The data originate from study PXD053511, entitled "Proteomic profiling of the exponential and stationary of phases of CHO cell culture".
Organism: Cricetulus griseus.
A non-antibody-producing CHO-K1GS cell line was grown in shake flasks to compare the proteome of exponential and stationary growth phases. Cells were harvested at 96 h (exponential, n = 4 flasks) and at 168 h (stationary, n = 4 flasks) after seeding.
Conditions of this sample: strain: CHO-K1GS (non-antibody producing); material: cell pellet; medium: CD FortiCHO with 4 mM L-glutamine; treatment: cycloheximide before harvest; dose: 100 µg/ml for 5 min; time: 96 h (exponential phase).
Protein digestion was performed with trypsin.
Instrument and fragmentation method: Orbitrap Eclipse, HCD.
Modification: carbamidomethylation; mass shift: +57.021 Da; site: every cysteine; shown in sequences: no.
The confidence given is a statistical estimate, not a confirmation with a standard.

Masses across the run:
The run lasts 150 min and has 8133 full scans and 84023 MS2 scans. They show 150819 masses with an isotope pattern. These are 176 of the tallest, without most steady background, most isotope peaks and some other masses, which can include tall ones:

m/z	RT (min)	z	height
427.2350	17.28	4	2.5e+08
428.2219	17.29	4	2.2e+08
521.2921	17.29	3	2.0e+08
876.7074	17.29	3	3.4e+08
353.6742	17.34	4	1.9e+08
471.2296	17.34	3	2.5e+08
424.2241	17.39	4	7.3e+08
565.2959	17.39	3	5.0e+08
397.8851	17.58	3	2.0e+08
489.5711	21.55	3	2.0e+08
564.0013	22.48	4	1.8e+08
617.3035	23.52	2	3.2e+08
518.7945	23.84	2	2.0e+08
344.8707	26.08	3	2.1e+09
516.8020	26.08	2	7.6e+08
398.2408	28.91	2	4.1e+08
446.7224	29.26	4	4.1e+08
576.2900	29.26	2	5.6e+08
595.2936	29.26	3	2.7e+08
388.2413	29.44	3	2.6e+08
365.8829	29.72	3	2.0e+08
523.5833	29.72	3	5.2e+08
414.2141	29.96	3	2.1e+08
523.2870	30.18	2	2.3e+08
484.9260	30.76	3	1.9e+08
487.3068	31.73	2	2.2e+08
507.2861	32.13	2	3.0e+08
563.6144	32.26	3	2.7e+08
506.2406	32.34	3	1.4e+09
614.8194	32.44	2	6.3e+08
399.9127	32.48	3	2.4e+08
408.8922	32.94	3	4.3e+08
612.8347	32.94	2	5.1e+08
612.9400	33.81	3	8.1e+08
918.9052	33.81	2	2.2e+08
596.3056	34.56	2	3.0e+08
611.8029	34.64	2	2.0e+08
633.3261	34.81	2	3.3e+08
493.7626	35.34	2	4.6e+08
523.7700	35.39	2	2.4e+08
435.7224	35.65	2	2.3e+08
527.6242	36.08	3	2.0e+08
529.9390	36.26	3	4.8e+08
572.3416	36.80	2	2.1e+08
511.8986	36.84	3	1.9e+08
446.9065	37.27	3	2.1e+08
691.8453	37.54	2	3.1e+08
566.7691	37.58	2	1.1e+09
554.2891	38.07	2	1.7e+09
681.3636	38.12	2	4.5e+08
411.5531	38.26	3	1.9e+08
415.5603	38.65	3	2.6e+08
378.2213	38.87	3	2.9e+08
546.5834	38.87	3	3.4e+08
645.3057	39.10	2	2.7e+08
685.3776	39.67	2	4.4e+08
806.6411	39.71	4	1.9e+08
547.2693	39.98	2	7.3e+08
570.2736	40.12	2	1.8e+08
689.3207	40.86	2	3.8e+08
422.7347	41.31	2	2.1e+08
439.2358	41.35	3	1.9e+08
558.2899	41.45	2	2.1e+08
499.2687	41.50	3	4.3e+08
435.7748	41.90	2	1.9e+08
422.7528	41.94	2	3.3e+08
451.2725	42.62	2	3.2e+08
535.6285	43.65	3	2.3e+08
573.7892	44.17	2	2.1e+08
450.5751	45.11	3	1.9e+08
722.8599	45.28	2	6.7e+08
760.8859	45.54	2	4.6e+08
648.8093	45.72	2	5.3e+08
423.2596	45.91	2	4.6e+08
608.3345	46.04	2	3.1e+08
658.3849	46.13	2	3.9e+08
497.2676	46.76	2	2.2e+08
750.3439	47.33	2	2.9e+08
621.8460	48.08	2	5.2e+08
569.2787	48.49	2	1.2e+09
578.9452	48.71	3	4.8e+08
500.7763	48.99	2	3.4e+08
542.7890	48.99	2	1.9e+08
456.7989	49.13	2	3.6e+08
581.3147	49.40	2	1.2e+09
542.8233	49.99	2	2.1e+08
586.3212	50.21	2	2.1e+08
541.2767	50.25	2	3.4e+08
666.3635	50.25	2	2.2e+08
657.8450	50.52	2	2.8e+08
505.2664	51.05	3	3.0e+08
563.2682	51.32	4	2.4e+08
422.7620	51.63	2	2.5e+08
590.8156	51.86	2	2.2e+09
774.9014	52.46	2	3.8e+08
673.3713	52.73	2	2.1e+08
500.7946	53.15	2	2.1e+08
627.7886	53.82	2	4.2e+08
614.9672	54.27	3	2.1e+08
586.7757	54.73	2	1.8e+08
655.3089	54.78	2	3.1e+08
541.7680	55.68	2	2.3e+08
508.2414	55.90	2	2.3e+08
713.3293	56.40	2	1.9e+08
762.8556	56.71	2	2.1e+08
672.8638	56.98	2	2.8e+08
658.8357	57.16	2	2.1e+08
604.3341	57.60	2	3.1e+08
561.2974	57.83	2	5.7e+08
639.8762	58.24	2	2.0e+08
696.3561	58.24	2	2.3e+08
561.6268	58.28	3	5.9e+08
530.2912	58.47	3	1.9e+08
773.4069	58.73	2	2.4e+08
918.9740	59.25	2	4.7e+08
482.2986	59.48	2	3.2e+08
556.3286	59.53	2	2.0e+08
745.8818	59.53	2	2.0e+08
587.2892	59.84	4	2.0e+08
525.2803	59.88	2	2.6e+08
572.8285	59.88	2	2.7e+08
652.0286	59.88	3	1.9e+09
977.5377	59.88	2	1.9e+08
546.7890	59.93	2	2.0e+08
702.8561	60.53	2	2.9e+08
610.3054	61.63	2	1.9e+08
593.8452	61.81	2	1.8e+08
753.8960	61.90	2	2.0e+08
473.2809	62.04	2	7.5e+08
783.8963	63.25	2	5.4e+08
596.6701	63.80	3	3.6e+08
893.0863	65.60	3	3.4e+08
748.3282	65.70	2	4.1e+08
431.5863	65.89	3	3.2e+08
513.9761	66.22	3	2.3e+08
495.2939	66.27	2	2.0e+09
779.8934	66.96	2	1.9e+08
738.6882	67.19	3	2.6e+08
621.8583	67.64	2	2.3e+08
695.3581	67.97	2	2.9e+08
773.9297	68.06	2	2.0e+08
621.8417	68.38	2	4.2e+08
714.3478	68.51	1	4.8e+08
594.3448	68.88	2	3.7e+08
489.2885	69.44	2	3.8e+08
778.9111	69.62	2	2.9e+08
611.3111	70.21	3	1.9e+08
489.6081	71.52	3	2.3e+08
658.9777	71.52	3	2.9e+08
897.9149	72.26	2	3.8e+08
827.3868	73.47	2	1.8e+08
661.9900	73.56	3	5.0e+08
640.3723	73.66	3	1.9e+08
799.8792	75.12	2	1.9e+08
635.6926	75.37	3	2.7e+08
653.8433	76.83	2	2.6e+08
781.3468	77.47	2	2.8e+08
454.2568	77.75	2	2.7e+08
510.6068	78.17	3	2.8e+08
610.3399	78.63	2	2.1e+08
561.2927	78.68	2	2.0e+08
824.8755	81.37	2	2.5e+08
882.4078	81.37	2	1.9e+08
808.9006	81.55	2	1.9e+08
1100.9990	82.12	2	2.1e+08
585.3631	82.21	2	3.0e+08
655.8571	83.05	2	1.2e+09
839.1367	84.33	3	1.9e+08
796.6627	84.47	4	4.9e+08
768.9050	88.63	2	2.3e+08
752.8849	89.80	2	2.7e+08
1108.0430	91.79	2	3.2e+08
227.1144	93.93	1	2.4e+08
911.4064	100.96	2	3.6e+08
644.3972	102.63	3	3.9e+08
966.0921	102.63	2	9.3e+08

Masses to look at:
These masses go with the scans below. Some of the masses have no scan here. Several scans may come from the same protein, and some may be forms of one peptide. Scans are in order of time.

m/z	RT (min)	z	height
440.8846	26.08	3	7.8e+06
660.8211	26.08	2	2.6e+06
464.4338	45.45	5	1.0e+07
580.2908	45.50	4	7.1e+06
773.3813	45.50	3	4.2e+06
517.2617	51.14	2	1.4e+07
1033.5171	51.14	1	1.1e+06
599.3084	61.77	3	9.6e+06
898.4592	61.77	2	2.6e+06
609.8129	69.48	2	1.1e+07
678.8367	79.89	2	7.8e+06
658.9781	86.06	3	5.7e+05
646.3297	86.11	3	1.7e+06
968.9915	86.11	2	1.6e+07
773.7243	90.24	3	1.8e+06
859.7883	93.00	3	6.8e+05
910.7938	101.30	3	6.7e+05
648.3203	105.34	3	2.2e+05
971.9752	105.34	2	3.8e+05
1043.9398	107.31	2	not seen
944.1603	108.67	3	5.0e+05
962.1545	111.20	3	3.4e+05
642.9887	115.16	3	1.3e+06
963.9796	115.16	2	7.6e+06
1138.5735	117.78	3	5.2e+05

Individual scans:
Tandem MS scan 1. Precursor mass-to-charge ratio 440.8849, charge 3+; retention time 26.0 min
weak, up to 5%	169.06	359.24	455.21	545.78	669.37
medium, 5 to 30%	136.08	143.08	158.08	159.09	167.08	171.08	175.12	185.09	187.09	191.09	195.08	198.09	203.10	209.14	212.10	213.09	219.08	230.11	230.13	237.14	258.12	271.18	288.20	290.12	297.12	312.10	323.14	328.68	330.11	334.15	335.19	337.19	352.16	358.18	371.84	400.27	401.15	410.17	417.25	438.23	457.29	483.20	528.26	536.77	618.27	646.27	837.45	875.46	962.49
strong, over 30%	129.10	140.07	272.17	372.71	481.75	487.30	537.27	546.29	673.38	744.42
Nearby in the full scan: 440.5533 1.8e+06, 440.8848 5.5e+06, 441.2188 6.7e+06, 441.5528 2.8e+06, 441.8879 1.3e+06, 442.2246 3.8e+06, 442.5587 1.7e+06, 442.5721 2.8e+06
Peptide candidates:
1) ETQSMAWSKPR: 99%
Source protein: Mitochondrial import inner membrane translocase subunit TIM23 (LOC100768872, A0A8C2QNX5)
Ions assigned:
- 159.09: imm(W)
- 175.12: y1
- 191.09: internal SM-CO
- 203.10: a2
- 212.10: internal TQ-H2O
- 213.09: b2-H2O
- 219.08: internal SM
- 230.11: internal TQ
- 230.13: internal AW-CO
- 258.12: internal AW
- 272.17: y2
- 290.12: internal SMA
- 328.68: y5-NH3 2+
- 337.19: y5 2+
- 372.71: y6 2+
- 400.27: y3
- 438.23: y7 2+
- 481.75: y8 2+
- 487.30: y4
- 536.77: y9-H2O 2+
- 537.27: y9-NH3 2+
- 545.78: y9 2+
- 673.38: y5
- 744.42: y6
- 875.46: y7
- 962.49: y8

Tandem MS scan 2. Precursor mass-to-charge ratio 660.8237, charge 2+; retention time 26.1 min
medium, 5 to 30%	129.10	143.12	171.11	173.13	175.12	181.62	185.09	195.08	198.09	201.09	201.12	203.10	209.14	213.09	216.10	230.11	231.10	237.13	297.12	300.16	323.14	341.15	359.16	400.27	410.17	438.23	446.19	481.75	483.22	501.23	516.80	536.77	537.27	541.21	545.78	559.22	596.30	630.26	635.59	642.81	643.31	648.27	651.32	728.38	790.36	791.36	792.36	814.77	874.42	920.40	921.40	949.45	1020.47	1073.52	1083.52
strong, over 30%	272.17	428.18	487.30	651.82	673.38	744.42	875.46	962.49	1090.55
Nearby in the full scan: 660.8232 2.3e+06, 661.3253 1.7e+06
The same neutral mass as scan 1, at another charge and at about the same time. Recurring here: scan 1's y4, y5, y6, y7, y7 2+, y8, y8 2+ and y9 2+.
Peptide candidates:
1) ETQSMAWSKPR: 99%
Source protein: Mitochondrial import inner membrane translocase subunit TIM23 (LOC100768872, A0A8C2QNX5)
Ions assigned:
- 175.12: y1
- 198.09: internal QS-H2O
- 203.10: a2
- 213.09: b2-H2O
- 216.10: internal QS
- 230.11: internal TQ
- 231.10: b2
- 272.17: y2
- 341.15: b3-H2O
- 359.16: b3
- 400.27: y3
- 428.18: b4-H2O
- 438.23: y7 2+
- 446.19: b4
- 481.75: y8 2+
- 487.30: y4
- 536.77: y9-H2O 2+
- 537.27: y9-NH3 2+
- 545.78: y9 2+
- 559.22: b5-H2O
- 596.30: y10 2+
- 630.26: b6-H2O
- 648.27: b6
- 651.82: precursor-H2O 2+
- 673.38: y5
- 744.42: y6
- 875.46: y7
- 962.49: y8
- 1073.52: y9-NH3
- 1090.55: y9

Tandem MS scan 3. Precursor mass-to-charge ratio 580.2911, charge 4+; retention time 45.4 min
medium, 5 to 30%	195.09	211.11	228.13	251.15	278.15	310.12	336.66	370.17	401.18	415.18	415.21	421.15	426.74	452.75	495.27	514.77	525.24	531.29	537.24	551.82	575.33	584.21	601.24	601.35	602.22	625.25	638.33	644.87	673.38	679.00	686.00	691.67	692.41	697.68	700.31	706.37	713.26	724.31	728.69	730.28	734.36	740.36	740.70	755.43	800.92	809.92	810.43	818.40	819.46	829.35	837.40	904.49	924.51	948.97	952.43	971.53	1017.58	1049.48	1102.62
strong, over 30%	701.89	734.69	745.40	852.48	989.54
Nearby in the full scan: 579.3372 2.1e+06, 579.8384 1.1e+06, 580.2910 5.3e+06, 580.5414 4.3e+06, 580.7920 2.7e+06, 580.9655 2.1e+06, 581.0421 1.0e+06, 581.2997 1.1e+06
Peptide candidates:
1) VQGHDYESGGSVIHPLNLHMK: 99%
Source protein: Prenylcysteine oxidase 1 (Pcyox1, G3HXK8)
Ions assigned:
- 195.09: internal GH
- 211.11: b2-NH3
- 228.13: b2
- 251.15: internal IH
- 278.15: y2
- 310.12: internal GHD
- 415.18: b7 2+
- 415.21: y3
- 426.74: y7 2+
- 495.27: y8 2+
- 537.24: b5
- 551.82: y9 2+
- 575.33: internal PLNLH
- 601.35: y10 2+
- 644.87: y11 2+
- 673.38: y12 2+
- 697.68: y19 3+
- 700.31: b6
- 701.89: y13 2+
- 706.37: internal PLNLHM
- 740.36: y20 3+
- 740.70: y20 3+ isotope
- 745.40: y14 2+
- 755.43: y6
- 800.92: y15-H2O 2+
- 809.92: y15 2+
- 810.43: y15 2+ isotope
- 829.35: b7
- 852.48: y7
- 948.97: y17 2+
- 989.54: y8
- 1102.62: y9
Likely also present: KAHEILPDLVCCSAK (3+, m/z 580.97): y5 625.25, b6 692.41, y6 724.31, y7 837.40, b8 904.49, y8 952.43, b9 1017.58, y9 1049.48

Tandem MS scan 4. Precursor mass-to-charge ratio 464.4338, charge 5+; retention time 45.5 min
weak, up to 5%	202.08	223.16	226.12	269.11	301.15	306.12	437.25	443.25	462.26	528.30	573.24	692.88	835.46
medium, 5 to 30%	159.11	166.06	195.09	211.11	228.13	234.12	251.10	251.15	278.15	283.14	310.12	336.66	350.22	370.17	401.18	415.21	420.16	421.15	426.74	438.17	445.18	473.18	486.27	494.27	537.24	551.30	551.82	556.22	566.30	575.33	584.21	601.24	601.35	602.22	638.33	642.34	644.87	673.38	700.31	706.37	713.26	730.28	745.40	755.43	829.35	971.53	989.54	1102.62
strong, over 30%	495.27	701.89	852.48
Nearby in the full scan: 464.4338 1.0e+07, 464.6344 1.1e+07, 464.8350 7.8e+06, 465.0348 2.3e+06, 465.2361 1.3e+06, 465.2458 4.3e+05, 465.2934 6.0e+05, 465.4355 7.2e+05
Same neutral mass as scan 3, at another charge and at about the same time. Recurring here: that scan's y8 2+, y9, y9 2+, y10 2+, y11 2+, y12 2+, y13 2+ and y14 2+.
Peptide candidates:
1) VQGHDYESGGSVIHPLNLHMK: 99%
Source protein: Prenylcysteine oxidase 1 (Pcyox1, G3HXK8)
Ions assigned:
- 195.09: internal GH
- 202.08: internal SGG
- 211.11: b2-NH3
- 223.16: internal IH-CO
- 228.13: b2
- 251.15: internal IH
- 269.11: internal HM
- 278.15: y2
- 301.15: internal GGSV
- 310.12: internal GHD
- 350.22: internal VIH
- 415.21: y3
- 426.74: y7 2+
- 437.25: internal SVIH
- 438.17: internal QGHD
- 473.18: internal GHDY
- 495.27: y8 2+
- 528.30: y4
- 537.24: b5
- 551.82: y9 2+
- 575.33: internal PLNLH
- 601.35: y10 2+
- 642.34: y5
- 644.87: y11 2+
- 673.38: y12 2+
- 692.88: y13-H2O 2+
- 700.31: b6
- 701.89: y13 2+
- 706.37: internal PLNLHM
- 745.40: y14 2+
- 755.43: y6
- 829.35: b7
- 835.46: y7-NH3
- 852.48: y7
- 989.54: y8
- 1102.62: y9

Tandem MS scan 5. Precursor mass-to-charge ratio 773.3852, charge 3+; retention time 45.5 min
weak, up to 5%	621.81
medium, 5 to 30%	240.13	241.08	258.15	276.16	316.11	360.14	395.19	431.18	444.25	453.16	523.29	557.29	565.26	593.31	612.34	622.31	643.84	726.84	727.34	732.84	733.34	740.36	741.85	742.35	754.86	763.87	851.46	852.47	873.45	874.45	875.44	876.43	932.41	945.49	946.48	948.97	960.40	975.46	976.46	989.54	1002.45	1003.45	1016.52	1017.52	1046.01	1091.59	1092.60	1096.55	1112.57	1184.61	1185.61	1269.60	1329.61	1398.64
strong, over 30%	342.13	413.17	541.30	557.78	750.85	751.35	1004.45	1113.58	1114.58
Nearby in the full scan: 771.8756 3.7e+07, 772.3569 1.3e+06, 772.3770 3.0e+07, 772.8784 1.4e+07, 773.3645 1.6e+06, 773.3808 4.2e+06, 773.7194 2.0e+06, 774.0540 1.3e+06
Same neutral mass as scan 3, at another charge and at about the same time. Recurring here: scan 3's y7, y8, y17 2+ and y20 3+.
Peptide candidates:
1) VQGHDYESGGSVIHPLNLHMK: 60%
2) something else: 40%
Source protein: Prenylcysteine oxidase 1 (Pcyox1, G3HXK8), if the peptide is right
Ions assigned:
- 740.36: y20 3+
- 852.47: y7
- 948.97: y17 2+
- 989.54: y8
- 1046.01: y19 2+
- 1329.61: b13

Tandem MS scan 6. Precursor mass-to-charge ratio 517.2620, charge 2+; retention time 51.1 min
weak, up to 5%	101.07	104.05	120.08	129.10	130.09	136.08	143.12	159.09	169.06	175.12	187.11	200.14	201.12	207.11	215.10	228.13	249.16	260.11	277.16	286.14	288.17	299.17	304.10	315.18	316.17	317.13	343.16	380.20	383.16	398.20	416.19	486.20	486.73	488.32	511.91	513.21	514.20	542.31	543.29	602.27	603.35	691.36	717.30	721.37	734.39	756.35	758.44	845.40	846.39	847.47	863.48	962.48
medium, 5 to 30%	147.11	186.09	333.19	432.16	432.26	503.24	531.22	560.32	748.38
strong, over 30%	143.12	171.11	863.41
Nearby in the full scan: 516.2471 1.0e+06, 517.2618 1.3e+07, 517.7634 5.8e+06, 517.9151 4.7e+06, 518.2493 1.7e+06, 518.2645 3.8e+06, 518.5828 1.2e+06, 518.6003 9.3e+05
Peptide candidates:
1) AVDGMQVWK: 99%
Source protein: Prenylcysteine oxidase 1 (Pcyox1, G3HXK8)
Ions assigned:
- 101.07: imm(Q)
- 104.05: imm(M)
- 129.10: y1-H2O
- 130.09: y1-NH3
- 143.12: a2
- 147.11: y1
- 159.09: imm(W)
- 171.11: b2
- 187.11: internal VD-CO
- 200.14: internal QV-CO
- 215.10: internal VD
- 228.13: internal QV
- 260.11: internal MQ
- 286.14: b3
- 304.10: internal DGM
- 315.18: y2-H2O
- 316.17: y2-NH3
- 317.13: internal GMQ
- 333.19: y2
- 343.16: b4
- 432.16: internal DGMQ
- 432.26: y3
- 542.31: y4-H2O
- 543.29: y4-NH3
- 560.32: y4
- 691.36: y5
- 748.38: y6
- 845.40: y7-H2O
- 846.39: y7-NH3
- 863.41: y7
- 962.48: y8
Likely also present: GQIMDTVIR (2+, m/z 516.78): y1 175.12, b2 186.09, b3 299.17, y4 488.32, y5 603.35, y6 734.39, y7 847.47

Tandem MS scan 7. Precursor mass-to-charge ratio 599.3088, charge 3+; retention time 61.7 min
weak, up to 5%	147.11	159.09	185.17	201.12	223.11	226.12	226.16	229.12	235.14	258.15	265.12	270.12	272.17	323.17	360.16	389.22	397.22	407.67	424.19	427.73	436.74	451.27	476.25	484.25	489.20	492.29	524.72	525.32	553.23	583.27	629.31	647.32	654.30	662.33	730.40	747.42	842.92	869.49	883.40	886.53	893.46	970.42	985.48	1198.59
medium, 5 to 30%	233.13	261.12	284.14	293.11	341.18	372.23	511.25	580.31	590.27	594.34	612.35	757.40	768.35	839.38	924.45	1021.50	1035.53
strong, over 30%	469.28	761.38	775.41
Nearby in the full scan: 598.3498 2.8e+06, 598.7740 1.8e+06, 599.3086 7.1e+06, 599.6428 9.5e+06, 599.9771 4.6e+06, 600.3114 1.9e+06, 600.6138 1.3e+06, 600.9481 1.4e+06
Peptide candidates:
1) KPWLSYPYYEPPQK: 99%
Source protein: Prenylcysteine oxidase 1 (Pcyox1, G3HXK8)
Ions assigned:
- 147.11: y1
- 159.09: imm(W)
- 201.12: internal LS
- 226.12: internal PQ
- 226.16: b2
- 233.13: internal YP-CO
- 235.14: y4 2+
- 258.15: y2-NH3
- 261.12: internal YP
- 265.12: internal YE-CO
- 284.14: internal PW
- 293.11: internal YE
- 323.17: internal PPQ
- 372.23: y3
- 397.22: internal PWL
- 424.19: internal YPY
- 427.73: b7-H2O 2+
- 436.74: b7 2+
- 451.27: y4-H2O
- 469.28: y4
- 511.25: y8 2+
- 525.32: b4
- 553.23: internal PYYE
- 580.31: y5-H2O
- 594.34: b5-H2O
- 612.35: b5
- 647.32: internal PWLSY
- 747.42: a6
- 757.40: b6-H2O
- 761.38: y6
- 775.41: b6
- 924.45: y7
- 1021.50: y8
- 1035.53: b8
- 1198.59: b9

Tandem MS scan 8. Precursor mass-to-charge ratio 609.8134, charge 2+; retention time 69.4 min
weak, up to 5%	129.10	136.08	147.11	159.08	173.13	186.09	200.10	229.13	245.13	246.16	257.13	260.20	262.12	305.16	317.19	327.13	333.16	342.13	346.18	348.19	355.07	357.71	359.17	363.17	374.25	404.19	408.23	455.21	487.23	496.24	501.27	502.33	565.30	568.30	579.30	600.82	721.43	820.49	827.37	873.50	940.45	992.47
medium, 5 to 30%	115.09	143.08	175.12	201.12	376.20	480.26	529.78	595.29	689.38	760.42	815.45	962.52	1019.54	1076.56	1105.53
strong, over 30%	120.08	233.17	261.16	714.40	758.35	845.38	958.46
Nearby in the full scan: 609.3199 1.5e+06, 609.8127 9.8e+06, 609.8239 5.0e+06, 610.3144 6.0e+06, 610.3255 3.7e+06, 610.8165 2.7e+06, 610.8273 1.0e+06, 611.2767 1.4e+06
Peptide candidates:
1) LFLSYDYAAR: 99%
Source protein: Prenylcysteine oxidase 1 (Pcyox1, G3HXK8)
Ions assigned:
- 120.08: imm(F)
- 136.08: imm(Y)
- 173.13: internal LS-CO
- 175.12: y1
- 201.12: internal LS
- 229.13: y2-NH3
- 233.17: a2
- 246.16: y2
- 261.16: b2
- 317.19: y3
- 348.19: internal FLS
- 374.25: b3
- 480.26: y4
- 595.29: y5
- 758.35: y6
- 827.37: y7-H2O
- 845.38: y7
- 940.45: y8-H2O
- 958.46: y8
- 1105.53: y9
Likely also present: AAGGFTPDELLK (2+, m/z 609.82): b2 143.08, y1 147.11, b3 200.10, b4 257.13, y2 260.20, b5 404.19, y4 502.33, y6 714.40, y7 815.45, y8 962.52, y9 1019.54, y10 1076.56

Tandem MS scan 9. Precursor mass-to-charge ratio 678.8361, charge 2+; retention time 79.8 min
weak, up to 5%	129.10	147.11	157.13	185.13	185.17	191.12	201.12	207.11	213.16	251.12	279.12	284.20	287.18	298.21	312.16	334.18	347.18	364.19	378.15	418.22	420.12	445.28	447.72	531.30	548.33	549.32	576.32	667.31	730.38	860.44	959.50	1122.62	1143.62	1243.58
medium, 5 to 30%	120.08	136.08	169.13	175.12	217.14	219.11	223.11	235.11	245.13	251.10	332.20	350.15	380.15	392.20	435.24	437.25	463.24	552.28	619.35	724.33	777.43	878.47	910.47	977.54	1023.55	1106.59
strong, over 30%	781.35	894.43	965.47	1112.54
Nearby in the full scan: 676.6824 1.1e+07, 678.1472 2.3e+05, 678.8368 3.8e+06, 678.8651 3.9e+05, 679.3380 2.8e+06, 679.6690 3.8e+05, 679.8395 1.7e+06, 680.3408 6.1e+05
Peptide candidates:
1) LMFAIGGDDYVR: 99%
Source protein: Prenylcysteine oxidase 1 (Pcyox1, G3HXK8)
Ions assigned:
- 120.08: imm(F)
- 136.08: imm(Y)
- 157.13: internal AI-CO
- 175.12: y1
- 185.13: internal AI
- 191.12: internal FA-CO
- 217.14: a2
- 219.11: internal FA
- 245.13: b2
- 251.12: internal MF-CO
- 279.12: internal MF
- 332.20: internal FAI
- 350.15: internal MFA
- 392.20: b3
- 435.24: a4
- 437.25: y3
- 447.72: y8 2+
- 463.24: b4
- 548.33: a5
- 552.28: y4
- 576.32: b5
- 667.31: y5
- 724.33: y6
- 781.35: y7
- 894.43: y8
- 965.47: y9
- 1112.54: y10
- 1243.58: y11
Likely also present: YAVLYQPLFDK (2+, m/z 678.86): y1 147.11, b2 235.11, b3 334.18, y5 619.35, y7 910.47, y8 1023.55, y9 1122.62

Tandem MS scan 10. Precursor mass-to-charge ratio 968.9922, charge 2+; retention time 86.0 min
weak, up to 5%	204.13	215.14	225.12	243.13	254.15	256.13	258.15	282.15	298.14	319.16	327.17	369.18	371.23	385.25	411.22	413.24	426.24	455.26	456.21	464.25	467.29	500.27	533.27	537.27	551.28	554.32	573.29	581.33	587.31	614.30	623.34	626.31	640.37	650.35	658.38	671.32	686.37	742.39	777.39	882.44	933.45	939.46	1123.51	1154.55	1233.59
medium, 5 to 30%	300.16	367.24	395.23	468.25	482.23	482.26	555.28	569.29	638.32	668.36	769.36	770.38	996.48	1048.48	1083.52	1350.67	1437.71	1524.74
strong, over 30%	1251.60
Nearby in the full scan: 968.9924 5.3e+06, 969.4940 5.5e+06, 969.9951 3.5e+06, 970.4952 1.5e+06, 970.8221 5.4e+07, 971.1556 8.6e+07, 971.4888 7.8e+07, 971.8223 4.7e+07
Peptide candidates:
1) ELGLSSVPASGGLMGVYDGK: 99%
Source protein: Prenylcysteine oxidase 1 (Pcyox1, G3HXK8)
Ions assigned:
- 204.13: y2
- 215.14: a2
- 225.12: b2-H2O
- 243.13: b2
- 256.13: internal PAS
- 258.15: internal GLS
- 282.15: b3-H2O
- 300.16: b3
- 319.16: y3
- 371.23: internal LGLS
- 385.25: a4
- 395.23: b4-H2O
- 413.24: b4
- 482.23: y4
- 482.26: b5-H2O
- 500.27: b5
- 569.29: b6-H2O
- 587.31: b6
- 626.31: y13 2+
- 638.32: y6
- 658.38: a7
- 668.36: b7-H2O
- 686.37: b7
- 769.36: y7
- 882.44: y8
- 939.46: y9
- 996.48: y10
- 1083.52: y11
- 1154.55: y12
- 1233.59: y13-H2O
- 1251.60: y13
- 1350.67: y14
- 1437.71: y15
- 1524.74: y16

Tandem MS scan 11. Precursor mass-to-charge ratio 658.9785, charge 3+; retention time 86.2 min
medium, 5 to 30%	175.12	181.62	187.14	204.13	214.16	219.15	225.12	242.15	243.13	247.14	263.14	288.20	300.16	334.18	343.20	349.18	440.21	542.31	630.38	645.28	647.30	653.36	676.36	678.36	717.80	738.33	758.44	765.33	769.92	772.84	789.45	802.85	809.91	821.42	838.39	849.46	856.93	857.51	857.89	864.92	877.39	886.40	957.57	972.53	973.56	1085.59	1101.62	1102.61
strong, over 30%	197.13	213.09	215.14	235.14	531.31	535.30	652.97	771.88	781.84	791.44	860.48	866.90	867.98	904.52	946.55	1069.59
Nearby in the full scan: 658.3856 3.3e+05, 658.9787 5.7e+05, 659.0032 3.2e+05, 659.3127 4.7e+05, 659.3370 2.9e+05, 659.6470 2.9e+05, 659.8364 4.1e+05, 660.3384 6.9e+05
Peptide candidates: unidentified

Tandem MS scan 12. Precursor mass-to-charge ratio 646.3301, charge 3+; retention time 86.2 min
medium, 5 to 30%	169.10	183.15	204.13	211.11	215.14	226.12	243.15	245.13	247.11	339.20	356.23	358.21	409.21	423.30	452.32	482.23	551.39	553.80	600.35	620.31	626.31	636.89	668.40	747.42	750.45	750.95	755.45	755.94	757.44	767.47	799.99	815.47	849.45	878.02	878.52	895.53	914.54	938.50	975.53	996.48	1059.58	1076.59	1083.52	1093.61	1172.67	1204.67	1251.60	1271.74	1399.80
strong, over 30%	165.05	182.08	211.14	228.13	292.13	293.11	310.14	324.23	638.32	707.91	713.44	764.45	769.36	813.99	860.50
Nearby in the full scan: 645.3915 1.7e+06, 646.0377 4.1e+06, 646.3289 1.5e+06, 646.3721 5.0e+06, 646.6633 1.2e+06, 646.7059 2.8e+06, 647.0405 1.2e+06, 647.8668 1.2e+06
Same neutral mass as scan 10, in a different charge state and at about the same time. Shared peaks include scan 10's y2, y4, y6, y7, y10, y11, y13 and y13 2+.
Peptide candidates:
1) ELGLSSVPASGGLMGVYDGK: 90%
Source protein: Prenylcysteine oxidase 1 (Pcyox1, G3HXK8)
Ions assigned:
- 204.13: y2
- 215.14: a2
- 482.23: y4
- 620.31: y6-H2O
- 626.31: y13 2+
- 638.32: y6
- 769.36: y7
- 996.48: y10
- 1083.52: y11
- 1251.60: y13

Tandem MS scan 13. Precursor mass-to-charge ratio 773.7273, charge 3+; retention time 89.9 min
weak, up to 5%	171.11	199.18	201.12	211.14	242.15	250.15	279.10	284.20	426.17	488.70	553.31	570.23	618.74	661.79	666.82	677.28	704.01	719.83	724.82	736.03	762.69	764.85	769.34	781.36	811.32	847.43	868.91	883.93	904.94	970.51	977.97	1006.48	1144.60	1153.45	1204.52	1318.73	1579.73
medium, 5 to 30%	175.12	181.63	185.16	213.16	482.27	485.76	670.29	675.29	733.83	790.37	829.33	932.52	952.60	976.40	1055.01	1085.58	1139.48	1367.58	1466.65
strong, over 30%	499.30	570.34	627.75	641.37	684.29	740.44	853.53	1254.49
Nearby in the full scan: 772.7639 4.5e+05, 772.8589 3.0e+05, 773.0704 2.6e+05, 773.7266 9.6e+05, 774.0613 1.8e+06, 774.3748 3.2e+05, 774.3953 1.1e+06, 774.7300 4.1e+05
Peptide candidates:
1) TGSETHSEFYDIVLVAAPLNR: 99%
Source protein: Prenylcysteine oxidase 1 (Pcyox1, G3HXK8)
Ions assigned:
- 171.11: internal VA
- 175.12: y1
- 185.16: internal IV-CO
- 211.14: internal PL
- 213.16: internal IV
- 242.15: internal VAA
- 250.15: y4 2+
- 279.10: internal YD
- 284.20: internal LVA
- 426.17: internal FYD
- 482.27: y4-NH3
- 488.70: b9 2+
- 499.30: y4
- 553.31: y5-NH3
- 570.23: b10 2+
- 570.34: y5
- 618.74: b11-H2O 2+
- 627.75: b11 2+
- 641.37: y6
- 675.29: b12-H2O 2+
- 684.29: b12 2+
- 724.82: b13-H2O 2+
- 733.83: b13 2+
- 740.44: y7
- 781.36: b14-H2O 2+
- 790.37: b14 2+
- 811.32: b8-H2O
- 829.33: b8
- 853.53: y8
- 952.60: y9
- 976.40: b9
- 1139.48: b10
- 1254.49: b11
- 1367.58: b12
- 1466.65: b13
- 1579.73: b14

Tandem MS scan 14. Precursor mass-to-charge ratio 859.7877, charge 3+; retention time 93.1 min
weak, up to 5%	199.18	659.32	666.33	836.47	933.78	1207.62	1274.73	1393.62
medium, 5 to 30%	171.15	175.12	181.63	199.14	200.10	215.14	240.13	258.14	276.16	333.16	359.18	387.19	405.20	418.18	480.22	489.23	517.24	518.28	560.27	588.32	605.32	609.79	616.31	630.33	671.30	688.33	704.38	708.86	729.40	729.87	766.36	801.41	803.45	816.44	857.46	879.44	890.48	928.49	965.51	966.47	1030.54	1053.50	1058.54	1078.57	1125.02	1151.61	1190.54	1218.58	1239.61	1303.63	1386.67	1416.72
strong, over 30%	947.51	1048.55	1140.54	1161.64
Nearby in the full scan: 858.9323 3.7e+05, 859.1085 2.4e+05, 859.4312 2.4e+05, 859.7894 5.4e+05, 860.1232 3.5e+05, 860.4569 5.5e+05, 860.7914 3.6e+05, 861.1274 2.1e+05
Peptide candidates:
1) VVCSGLLQASSSNLITGSVVSIEEK: 99%
Source protein: Prenylcysteine oxidase 1 (Pcyox1, G3HXK8)
Ions assigned:
- 171.15: a2
- 199.14: b2
- 200.10: internal QA
- 215.14: internal IT
- 258.14: y2-H2O
- 276.16: y2
- 359.18: b3
- 387.19: y3-H2O
- 405.20: y3
- 418.18: internal CSGL
- 518.28: y4
- 588.32: a6
- 605.32: y5
- 616.31: b6
- 704.38: y6
- 729.40: b7
- 803.45: y7
- 816.44: y16-H2O 2+
- 857.46: b8
- 890.48: y8
- 928.49: b9
- 947.51: y9
- 1030.54: y10-H2O
- 1048.55: y10
- 1161.64: y11
- 1274.73: y12
- 1303.63: b13
- 1416.72: b14

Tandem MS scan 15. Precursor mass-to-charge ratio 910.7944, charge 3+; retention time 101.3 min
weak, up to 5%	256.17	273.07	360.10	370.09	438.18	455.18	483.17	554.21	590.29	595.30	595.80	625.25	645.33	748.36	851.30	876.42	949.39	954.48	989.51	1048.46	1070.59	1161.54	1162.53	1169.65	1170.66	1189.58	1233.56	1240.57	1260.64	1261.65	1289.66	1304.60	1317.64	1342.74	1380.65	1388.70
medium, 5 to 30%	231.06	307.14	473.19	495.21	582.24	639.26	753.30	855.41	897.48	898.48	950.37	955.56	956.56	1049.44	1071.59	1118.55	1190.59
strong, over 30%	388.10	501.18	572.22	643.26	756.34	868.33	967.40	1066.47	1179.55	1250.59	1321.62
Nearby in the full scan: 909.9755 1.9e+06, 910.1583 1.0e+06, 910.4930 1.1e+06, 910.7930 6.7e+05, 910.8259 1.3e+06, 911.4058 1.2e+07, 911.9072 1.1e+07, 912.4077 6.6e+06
Peptide candidates:
1) VSTDQVAAEQLSLAQAELQSQWEAK: 90%
Source protein: peptidylprolyl isomerase (I79_010268, G3HI06)
Ions assigned:
- 595.30: y10 2+
- 748.36: y6
- 876.42: y7
- 989.51: y8
- 1118.55: y9
- 1189.58: y10
- 1190.59: y10 isotope
- 1317.64: y11

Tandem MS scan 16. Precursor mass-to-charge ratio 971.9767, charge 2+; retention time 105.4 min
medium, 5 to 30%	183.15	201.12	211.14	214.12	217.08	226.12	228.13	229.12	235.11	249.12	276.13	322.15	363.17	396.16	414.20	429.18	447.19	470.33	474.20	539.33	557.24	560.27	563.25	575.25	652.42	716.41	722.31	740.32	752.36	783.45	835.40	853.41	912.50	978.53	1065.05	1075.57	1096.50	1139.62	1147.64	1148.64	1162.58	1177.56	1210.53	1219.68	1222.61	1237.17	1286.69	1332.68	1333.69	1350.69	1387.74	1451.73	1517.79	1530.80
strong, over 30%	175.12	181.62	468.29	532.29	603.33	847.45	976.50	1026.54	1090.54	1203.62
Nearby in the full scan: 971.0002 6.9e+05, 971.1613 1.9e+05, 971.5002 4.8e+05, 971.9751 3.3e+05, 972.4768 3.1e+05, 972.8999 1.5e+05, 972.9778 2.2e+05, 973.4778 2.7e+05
Peptide candidates:
1) AGFSETFLNEMIAPIM(ox)R: 99%
Source protein: Prenylcysteine oxidase 1 (Pcyox1, G3HXK8)
Ions assigned:
- 175.12: y1
- 183.15: internal PI-CO
- 211.14: internal PI
- 217.08: internal SE
- 228.13: internal LN
- 235.11: internal FS
- 249.12: internal TF
- 276.13: b3
- 322.15: y2
- 363.17: b4
- 468.29: y4-CH4SO
- 474.20: b5-H2O
- 532.29: y4
- 539.33: y5-CH4SO
- 575.25: b6-H2O
- 603.33: y5
- 652.42: y6-CH4SO
- 716.41: y6
- 722.31: b7-H2O
- 740.32: b7
- 783.45: y7-CH4SO
- 835.40: b8-H2O
- 847.45: y7
- 853.41: b8
- 912.50: y8-CH4SO
- 976.50: y8
- 1026.54: y9-CH4SO
- 1090.54: y9
- 1096.50: b10
- 1139.62: y10-CH4SO
- 1203.62: y10
- 1286.69: y11-CH4SO
- 1332.68: y11-H2O
- 1350.69: y11
- 1387.74: y12-CH4SO
- 1451.73: y12

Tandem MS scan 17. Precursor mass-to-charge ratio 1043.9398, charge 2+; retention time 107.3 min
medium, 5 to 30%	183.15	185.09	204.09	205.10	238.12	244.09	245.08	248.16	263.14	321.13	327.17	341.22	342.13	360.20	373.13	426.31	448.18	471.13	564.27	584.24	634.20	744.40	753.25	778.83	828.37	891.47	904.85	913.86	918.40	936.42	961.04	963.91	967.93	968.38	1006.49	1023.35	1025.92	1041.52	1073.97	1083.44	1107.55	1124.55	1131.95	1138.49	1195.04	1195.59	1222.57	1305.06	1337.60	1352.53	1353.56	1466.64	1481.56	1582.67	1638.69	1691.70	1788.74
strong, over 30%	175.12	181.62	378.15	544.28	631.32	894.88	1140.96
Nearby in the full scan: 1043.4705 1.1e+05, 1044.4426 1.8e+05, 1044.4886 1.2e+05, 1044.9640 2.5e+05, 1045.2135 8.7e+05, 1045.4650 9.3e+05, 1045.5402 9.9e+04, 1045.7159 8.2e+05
Peptide candidates:
1) (ac)-MFGAGDEDDTDFLSPSGGAR: 99%
Source protein: peptidylprolyl isomerase (I79_010268, G3HI06)
Ions assigned:
- 175.12: y1
- 185.09: internal SP
- 205.10: internal FG
- 244.09: internal AGD
- 245.08: internal DE
- 321.13: b2
- 360.20: y4
- 373.13: internal AGDE
- 378.15: b3
- 544.28: y6
- 631.32: y7
- 744.40: y8
- 891.47: y9
- 1006.49: y10
- 1107.55: y11
- 1222.57: y12
- 1337.60: y13
- 1466.64: y14
- 1638.69: y16

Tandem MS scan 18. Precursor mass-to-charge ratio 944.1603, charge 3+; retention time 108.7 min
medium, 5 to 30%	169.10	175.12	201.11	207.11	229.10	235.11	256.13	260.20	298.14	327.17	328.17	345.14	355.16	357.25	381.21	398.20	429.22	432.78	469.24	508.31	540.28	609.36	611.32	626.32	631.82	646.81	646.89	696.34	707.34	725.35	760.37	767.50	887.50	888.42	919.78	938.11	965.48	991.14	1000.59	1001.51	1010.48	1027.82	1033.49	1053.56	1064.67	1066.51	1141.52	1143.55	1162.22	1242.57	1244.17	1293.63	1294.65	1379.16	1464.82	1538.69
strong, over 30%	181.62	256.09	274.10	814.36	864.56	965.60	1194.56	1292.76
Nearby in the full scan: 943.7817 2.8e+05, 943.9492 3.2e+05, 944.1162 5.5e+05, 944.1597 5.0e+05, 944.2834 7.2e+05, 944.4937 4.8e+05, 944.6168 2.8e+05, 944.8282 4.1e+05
Peptide candidates:
1) DSAAPSPVPAADSLSGDPMVTPPISLPLK: 90%
Source protein: peptidylprolyl isomerase (I79_010268, G3HI06)
Ions assigned:
- 169.10: internal AP
- 201.11: internal PM-CO
- 229.10: internal PM
- 256.09: b3-H2O
- 256.13: internal APS
- 260.20: y2
- 274.10: b3
- 327.17: internal SAAP
- 328.17: internal PMV
- 345.14: b4
- 355.16: internal PAAD
- 357.25: y3
- 381.21: internal PSPV
- 429.22: internal PMVT
- 432.78: y8 2+
- 508.31: internal PPISL
- 646.89: y12 2+
- 707.34: b8-H2O
- 725.35: b8
- 767.50: y7
- 864.56: y8
- 965.60: y9
- 1053.56: y21 2+
- 1064.67: y10
- 1292.76: y12
- 1464.82: y14
- 1538.69: b17
Likely also present: VLDFEHFLPMLQTVAK (2+, m/z 944.51): y8 887.50, b7 888.42, y9 1000.59, b8 1001.51

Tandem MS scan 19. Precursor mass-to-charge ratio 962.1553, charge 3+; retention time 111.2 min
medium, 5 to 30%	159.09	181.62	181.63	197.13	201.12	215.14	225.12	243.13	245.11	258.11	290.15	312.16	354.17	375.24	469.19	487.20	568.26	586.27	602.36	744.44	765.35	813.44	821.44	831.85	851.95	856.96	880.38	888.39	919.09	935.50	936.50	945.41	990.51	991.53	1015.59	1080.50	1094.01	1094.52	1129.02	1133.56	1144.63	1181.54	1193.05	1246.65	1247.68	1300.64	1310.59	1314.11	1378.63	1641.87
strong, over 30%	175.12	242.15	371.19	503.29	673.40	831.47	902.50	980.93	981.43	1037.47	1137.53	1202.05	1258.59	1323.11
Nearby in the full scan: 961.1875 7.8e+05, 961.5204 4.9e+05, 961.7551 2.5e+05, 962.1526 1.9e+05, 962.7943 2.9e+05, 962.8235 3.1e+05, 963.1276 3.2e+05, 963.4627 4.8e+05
Peptide candidates:
1) EIEDVSSSGPPEALLDTELASAAVGASLR: 90%
Source protein: peptidylprolyl isomerase (I79_010268, G3HI06)
Ions assigned:
- 175.12: y1
- 215.14: a2
- 225.12: b2-H2O
- 242.15: internal AAV
- 243.13: b2
- 354.17: b3-H2O
- 375.24: y3
- 469.19: b4-H2O
- 487.20: b4
- 503.29: y5
- 568.26: b5-H2O
- 586.27: b5
- 602.36: y6
- 673.40: y7
- 744.44: y8
- 831.47: y9
- 902.50: y10
- 1015.59: y11
- 1144.63: y12

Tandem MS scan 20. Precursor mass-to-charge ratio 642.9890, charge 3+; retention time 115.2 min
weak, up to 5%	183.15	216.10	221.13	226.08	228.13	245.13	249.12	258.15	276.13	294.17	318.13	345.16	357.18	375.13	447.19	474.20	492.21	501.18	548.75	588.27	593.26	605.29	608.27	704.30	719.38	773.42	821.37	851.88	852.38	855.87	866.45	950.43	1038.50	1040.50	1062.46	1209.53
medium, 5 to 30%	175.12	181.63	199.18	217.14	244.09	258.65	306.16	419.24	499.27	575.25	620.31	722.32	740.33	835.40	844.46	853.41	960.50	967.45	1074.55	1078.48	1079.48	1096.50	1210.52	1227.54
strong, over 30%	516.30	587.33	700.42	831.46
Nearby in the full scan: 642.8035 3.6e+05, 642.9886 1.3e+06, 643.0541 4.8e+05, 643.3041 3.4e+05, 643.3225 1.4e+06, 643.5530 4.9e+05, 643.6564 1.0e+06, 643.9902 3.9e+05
Compared with scan 16, this peptide measures about 15.99 Da lighter. Recurring here: that scan's b3, b7, b8, b10 and y1. Shifted by that mass: scan 16's y2 to 306.16, y4 to 516.30, y5 to 587.33, y6 to 700.42, y7 to 831.46.
Peptide candidates:
1) AGFSETFLNEMIAPIMR: 99%
Source protein: Prenylcysteine oxidase 1 (Pcyox1, G3HXK8)
Ions assigned:
- 175.12: y1
- 216.10: internal NE-CO
- 217.14: internal MI-CO
- 221.13: internal TF-CO
- 226.08: internal NE-H2O
- 228.13: internal LN
- 244.09: internal NE
- 245.13: internal MI
- 249.12: internal TF
- 258.65: y4 2+
- 276.13: b3
- 294.17: y5 2+
- 306.16: y2
- 318.13: internal SET
- 345.16: b4-H2O
- 357.18: internal LNE
- 375.13: internal NEM
- 419.24: y3
- 474.20: b5-H2O
- 492.21: b5
- 499.27: y4-NH3
- 516.30: y4
- 575.25: b6-H2O
- 587.33: y5
- 593.26: b6
- 700.42: y6
- 722.32: b7-H2O
- 740.33: b7
- 831.46: y7
- 835.40: b8-H2O
- 853.41: b8
- 950.43: b9-NH3
- 960.50: y8
- 967.45: b9
- 1074.55: y9
- 1078.48: b10-H2O
- 1079.48: b10-NH3
- 1096.50: b10
- 1209.53: b11-H2O
- 1210.52: b11-NH3
- 1227.54: b11

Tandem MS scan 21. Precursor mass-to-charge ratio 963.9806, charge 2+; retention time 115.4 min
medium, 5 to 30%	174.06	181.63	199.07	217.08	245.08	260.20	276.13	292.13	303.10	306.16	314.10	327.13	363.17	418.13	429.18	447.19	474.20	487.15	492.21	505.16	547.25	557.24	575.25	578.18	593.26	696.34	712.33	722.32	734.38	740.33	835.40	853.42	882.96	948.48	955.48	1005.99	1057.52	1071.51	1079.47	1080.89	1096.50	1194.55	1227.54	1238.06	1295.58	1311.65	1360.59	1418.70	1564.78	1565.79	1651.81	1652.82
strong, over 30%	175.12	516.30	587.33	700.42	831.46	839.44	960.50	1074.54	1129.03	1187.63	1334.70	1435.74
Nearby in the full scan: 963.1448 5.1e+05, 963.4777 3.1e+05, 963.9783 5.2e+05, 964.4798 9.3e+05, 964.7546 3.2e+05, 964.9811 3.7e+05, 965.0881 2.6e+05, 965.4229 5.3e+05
The same neutral mass as scan 20, at another charge and at about the same time. Recurring here: scan 20's y1, y2, y4, y5, y6, y7, y8 and y9.
Peptide candidates:
1) AGFSETFLNEMIAPIMR: 99%
Source protein: Prenylcysteine oxidase 1 (Pcyox1, G3HXK8)
Ions assigned:
- 175.12: y1
- 199.07: internal SE-H2O
- 217.08: internal SE
- 276.13: b3
- 292.13: internal GFS
- 306.16: y2
- 363.17: b4
- 474.20: b5-H2O
- 492.21: b5
- 516.30: y4
- 575.25: b6-H2O
- 587.33: y5
- 593.26: b6
- 700.42: y6
- 712.33: a7
- 722.32: b7-H2O
- 740.33: b7
- 831.46: y7
- 835.40: b8-H2O
- 960.50: y8
- 1057.52: y9-NH3
- 1074.54: y9
- 1079.47: b10-NH3
- 1096.50: b10
- 1187.63: y10
- 1227.54: b11
- 1334.70: y11
- 1435.74: y12
- 1564.78: y13
- 1565.79: y13 isotope
- 1651.81: y14
- 1652.82: y14 isotope

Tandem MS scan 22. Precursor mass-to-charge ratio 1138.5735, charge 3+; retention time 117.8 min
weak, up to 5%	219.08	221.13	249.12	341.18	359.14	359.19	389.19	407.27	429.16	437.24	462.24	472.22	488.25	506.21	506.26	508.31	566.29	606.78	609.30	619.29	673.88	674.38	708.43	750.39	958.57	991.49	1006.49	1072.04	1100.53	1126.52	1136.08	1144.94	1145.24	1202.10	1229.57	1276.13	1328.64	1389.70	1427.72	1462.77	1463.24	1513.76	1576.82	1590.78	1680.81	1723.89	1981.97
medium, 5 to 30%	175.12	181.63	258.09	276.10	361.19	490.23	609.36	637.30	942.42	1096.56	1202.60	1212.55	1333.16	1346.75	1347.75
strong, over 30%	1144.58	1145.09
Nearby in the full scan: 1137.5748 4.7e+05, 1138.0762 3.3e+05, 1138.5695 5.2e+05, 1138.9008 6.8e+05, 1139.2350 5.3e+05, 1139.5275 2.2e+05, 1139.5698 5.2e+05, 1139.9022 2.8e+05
Peptide candidates:
1) MSGITFLNFDPPIEEFNDPYQHLVTTFIK: 90%
Source protein: Prenylcysteine oxidase 1 (Pcyox1, G3HXK8)
Ions assigned:
- 219.08: b2
- 258.09: b3-H2O
- 276.10: b3
- 359.19: internal SGIT
- 361.19: a4
- 389.19: b4
- 407.27: y3
- 437.24: internal PPIE
- 462.24: a5
- 472.22: b5-H2O
- 490.23: b5
- 508.31: y4
- 566.29: internal PPIEE
- 609.36: y5
- 619.29: b6-H2O
- 637.30: b6
- 673.88: y11 2+
- 674.38: y11 2+ isotope
- 708.43: y6
- 750.39: b7
- 958.57: y8
- 1126.52: b10
- 1136.08: y19-NH3 2+
- 1144.58: y19 2+
- 1145.09: y19 2+ isotope
- 1202.10: y20 2+
- 1346.75: y11
- 1347.75: y11 isotope

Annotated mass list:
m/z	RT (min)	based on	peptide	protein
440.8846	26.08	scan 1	ETQSMAWSKPR	Mitochondrial import inner membrane translocase subunit TIM23 (A0A8C2QNX5)
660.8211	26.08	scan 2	ETQSMAWSKPR	Mitochondrial import inner membrane translocase subunit TIM23 (A0A8C2QNX5)
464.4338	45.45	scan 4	VQGHDYESGGSVIHPLNLHMK	Pcyox1
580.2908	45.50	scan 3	VQGHDYESGGSVIHPLNLHMK	Pcyox1
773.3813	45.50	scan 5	VQGHDYESGGSVIHPLNLHMK (uncertain)	Pcyox1, if the peptide is right
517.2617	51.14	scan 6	AVDGMQVWK	Pcyox1
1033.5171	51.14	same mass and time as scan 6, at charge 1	AVDGMQVWK	Pcyox1
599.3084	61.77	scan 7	KPWLSYPYYEPPQK	Pcyox1
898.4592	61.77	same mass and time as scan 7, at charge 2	KPWLSYPYYEPPQK	Pcyox1
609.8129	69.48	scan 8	LFLSYDYAAR	Pcyox1
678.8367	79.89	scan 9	LMFAIGGDDYVR	Pcyox1
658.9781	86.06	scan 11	unassigned	-
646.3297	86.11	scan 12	ELGLSSVPASGGLMGVYDGK	Pcyox1
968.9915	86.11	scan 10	ELGLSSVPASGGLMGVYDGK	Pcyox1
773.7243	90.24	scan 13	TGSETHSEFYDIVLVAAPLNR	Pcyox1
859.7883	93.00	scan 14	VVCSGLLQASSSNLITGSVVSIEEK	Pcyox1
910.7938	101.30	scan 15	VSTDQVAAEQLSLAQAELQSQWEAK	peptidylprolyl isomerase (G3HI06)
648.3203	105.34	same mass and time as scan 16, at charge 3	AGFSETFLNEMIAPIM(ox)R	Pcyox1
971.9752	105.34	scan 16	AGFSETFLNEMIAPIM(ox)R	Pcyox1
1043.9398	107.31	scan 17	(ac)-MFGAGDEDDTDFLSPSGGAR	peptidylprolyl isomerase (G3HI06)
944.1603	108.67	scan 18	DSAAPSPVPAADSLSGDPMVTPPISLPLK	peptidylprolyl isomerase (G3HI06)
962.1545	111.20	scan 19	EIEDVSSSGPPEALLDTELASAAVGASLR	peptidylprolyl isomerase (G3HI06)
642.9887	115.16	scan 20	AGFSETFLNEMIAPIMR	Pcyox1
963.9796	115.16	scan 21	AGFSETFLNEMIAPIMR	Pcyox1
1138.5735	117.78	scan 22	MSGITFLNFDPPIEEFNDPYQHLVTTFIK	Pcyox1

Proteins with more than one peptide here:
- Scans 3, 4, 6, 7, 8, 9, 10, 12, 13, 14, 16, 20, 21 and 22: 10 peptides of Prenylcysteine oxidase 1 (Pcyox1, G3HXK8). These scans cover residues 80-100, 105-124, 182-193, 206-222, 256-280, 299-319, 321-349, 398-406 and 421-444 of its 505 residues. Scan 5 may belong here too.
- Scans 15, 17, 18 and 19: 4 peptides of peptidylprolyl isomerase (I79_010268, G3HI06). These scans cover residues 1-20, 275-303, 753-777 and 1090-1118 of its 1225 residues.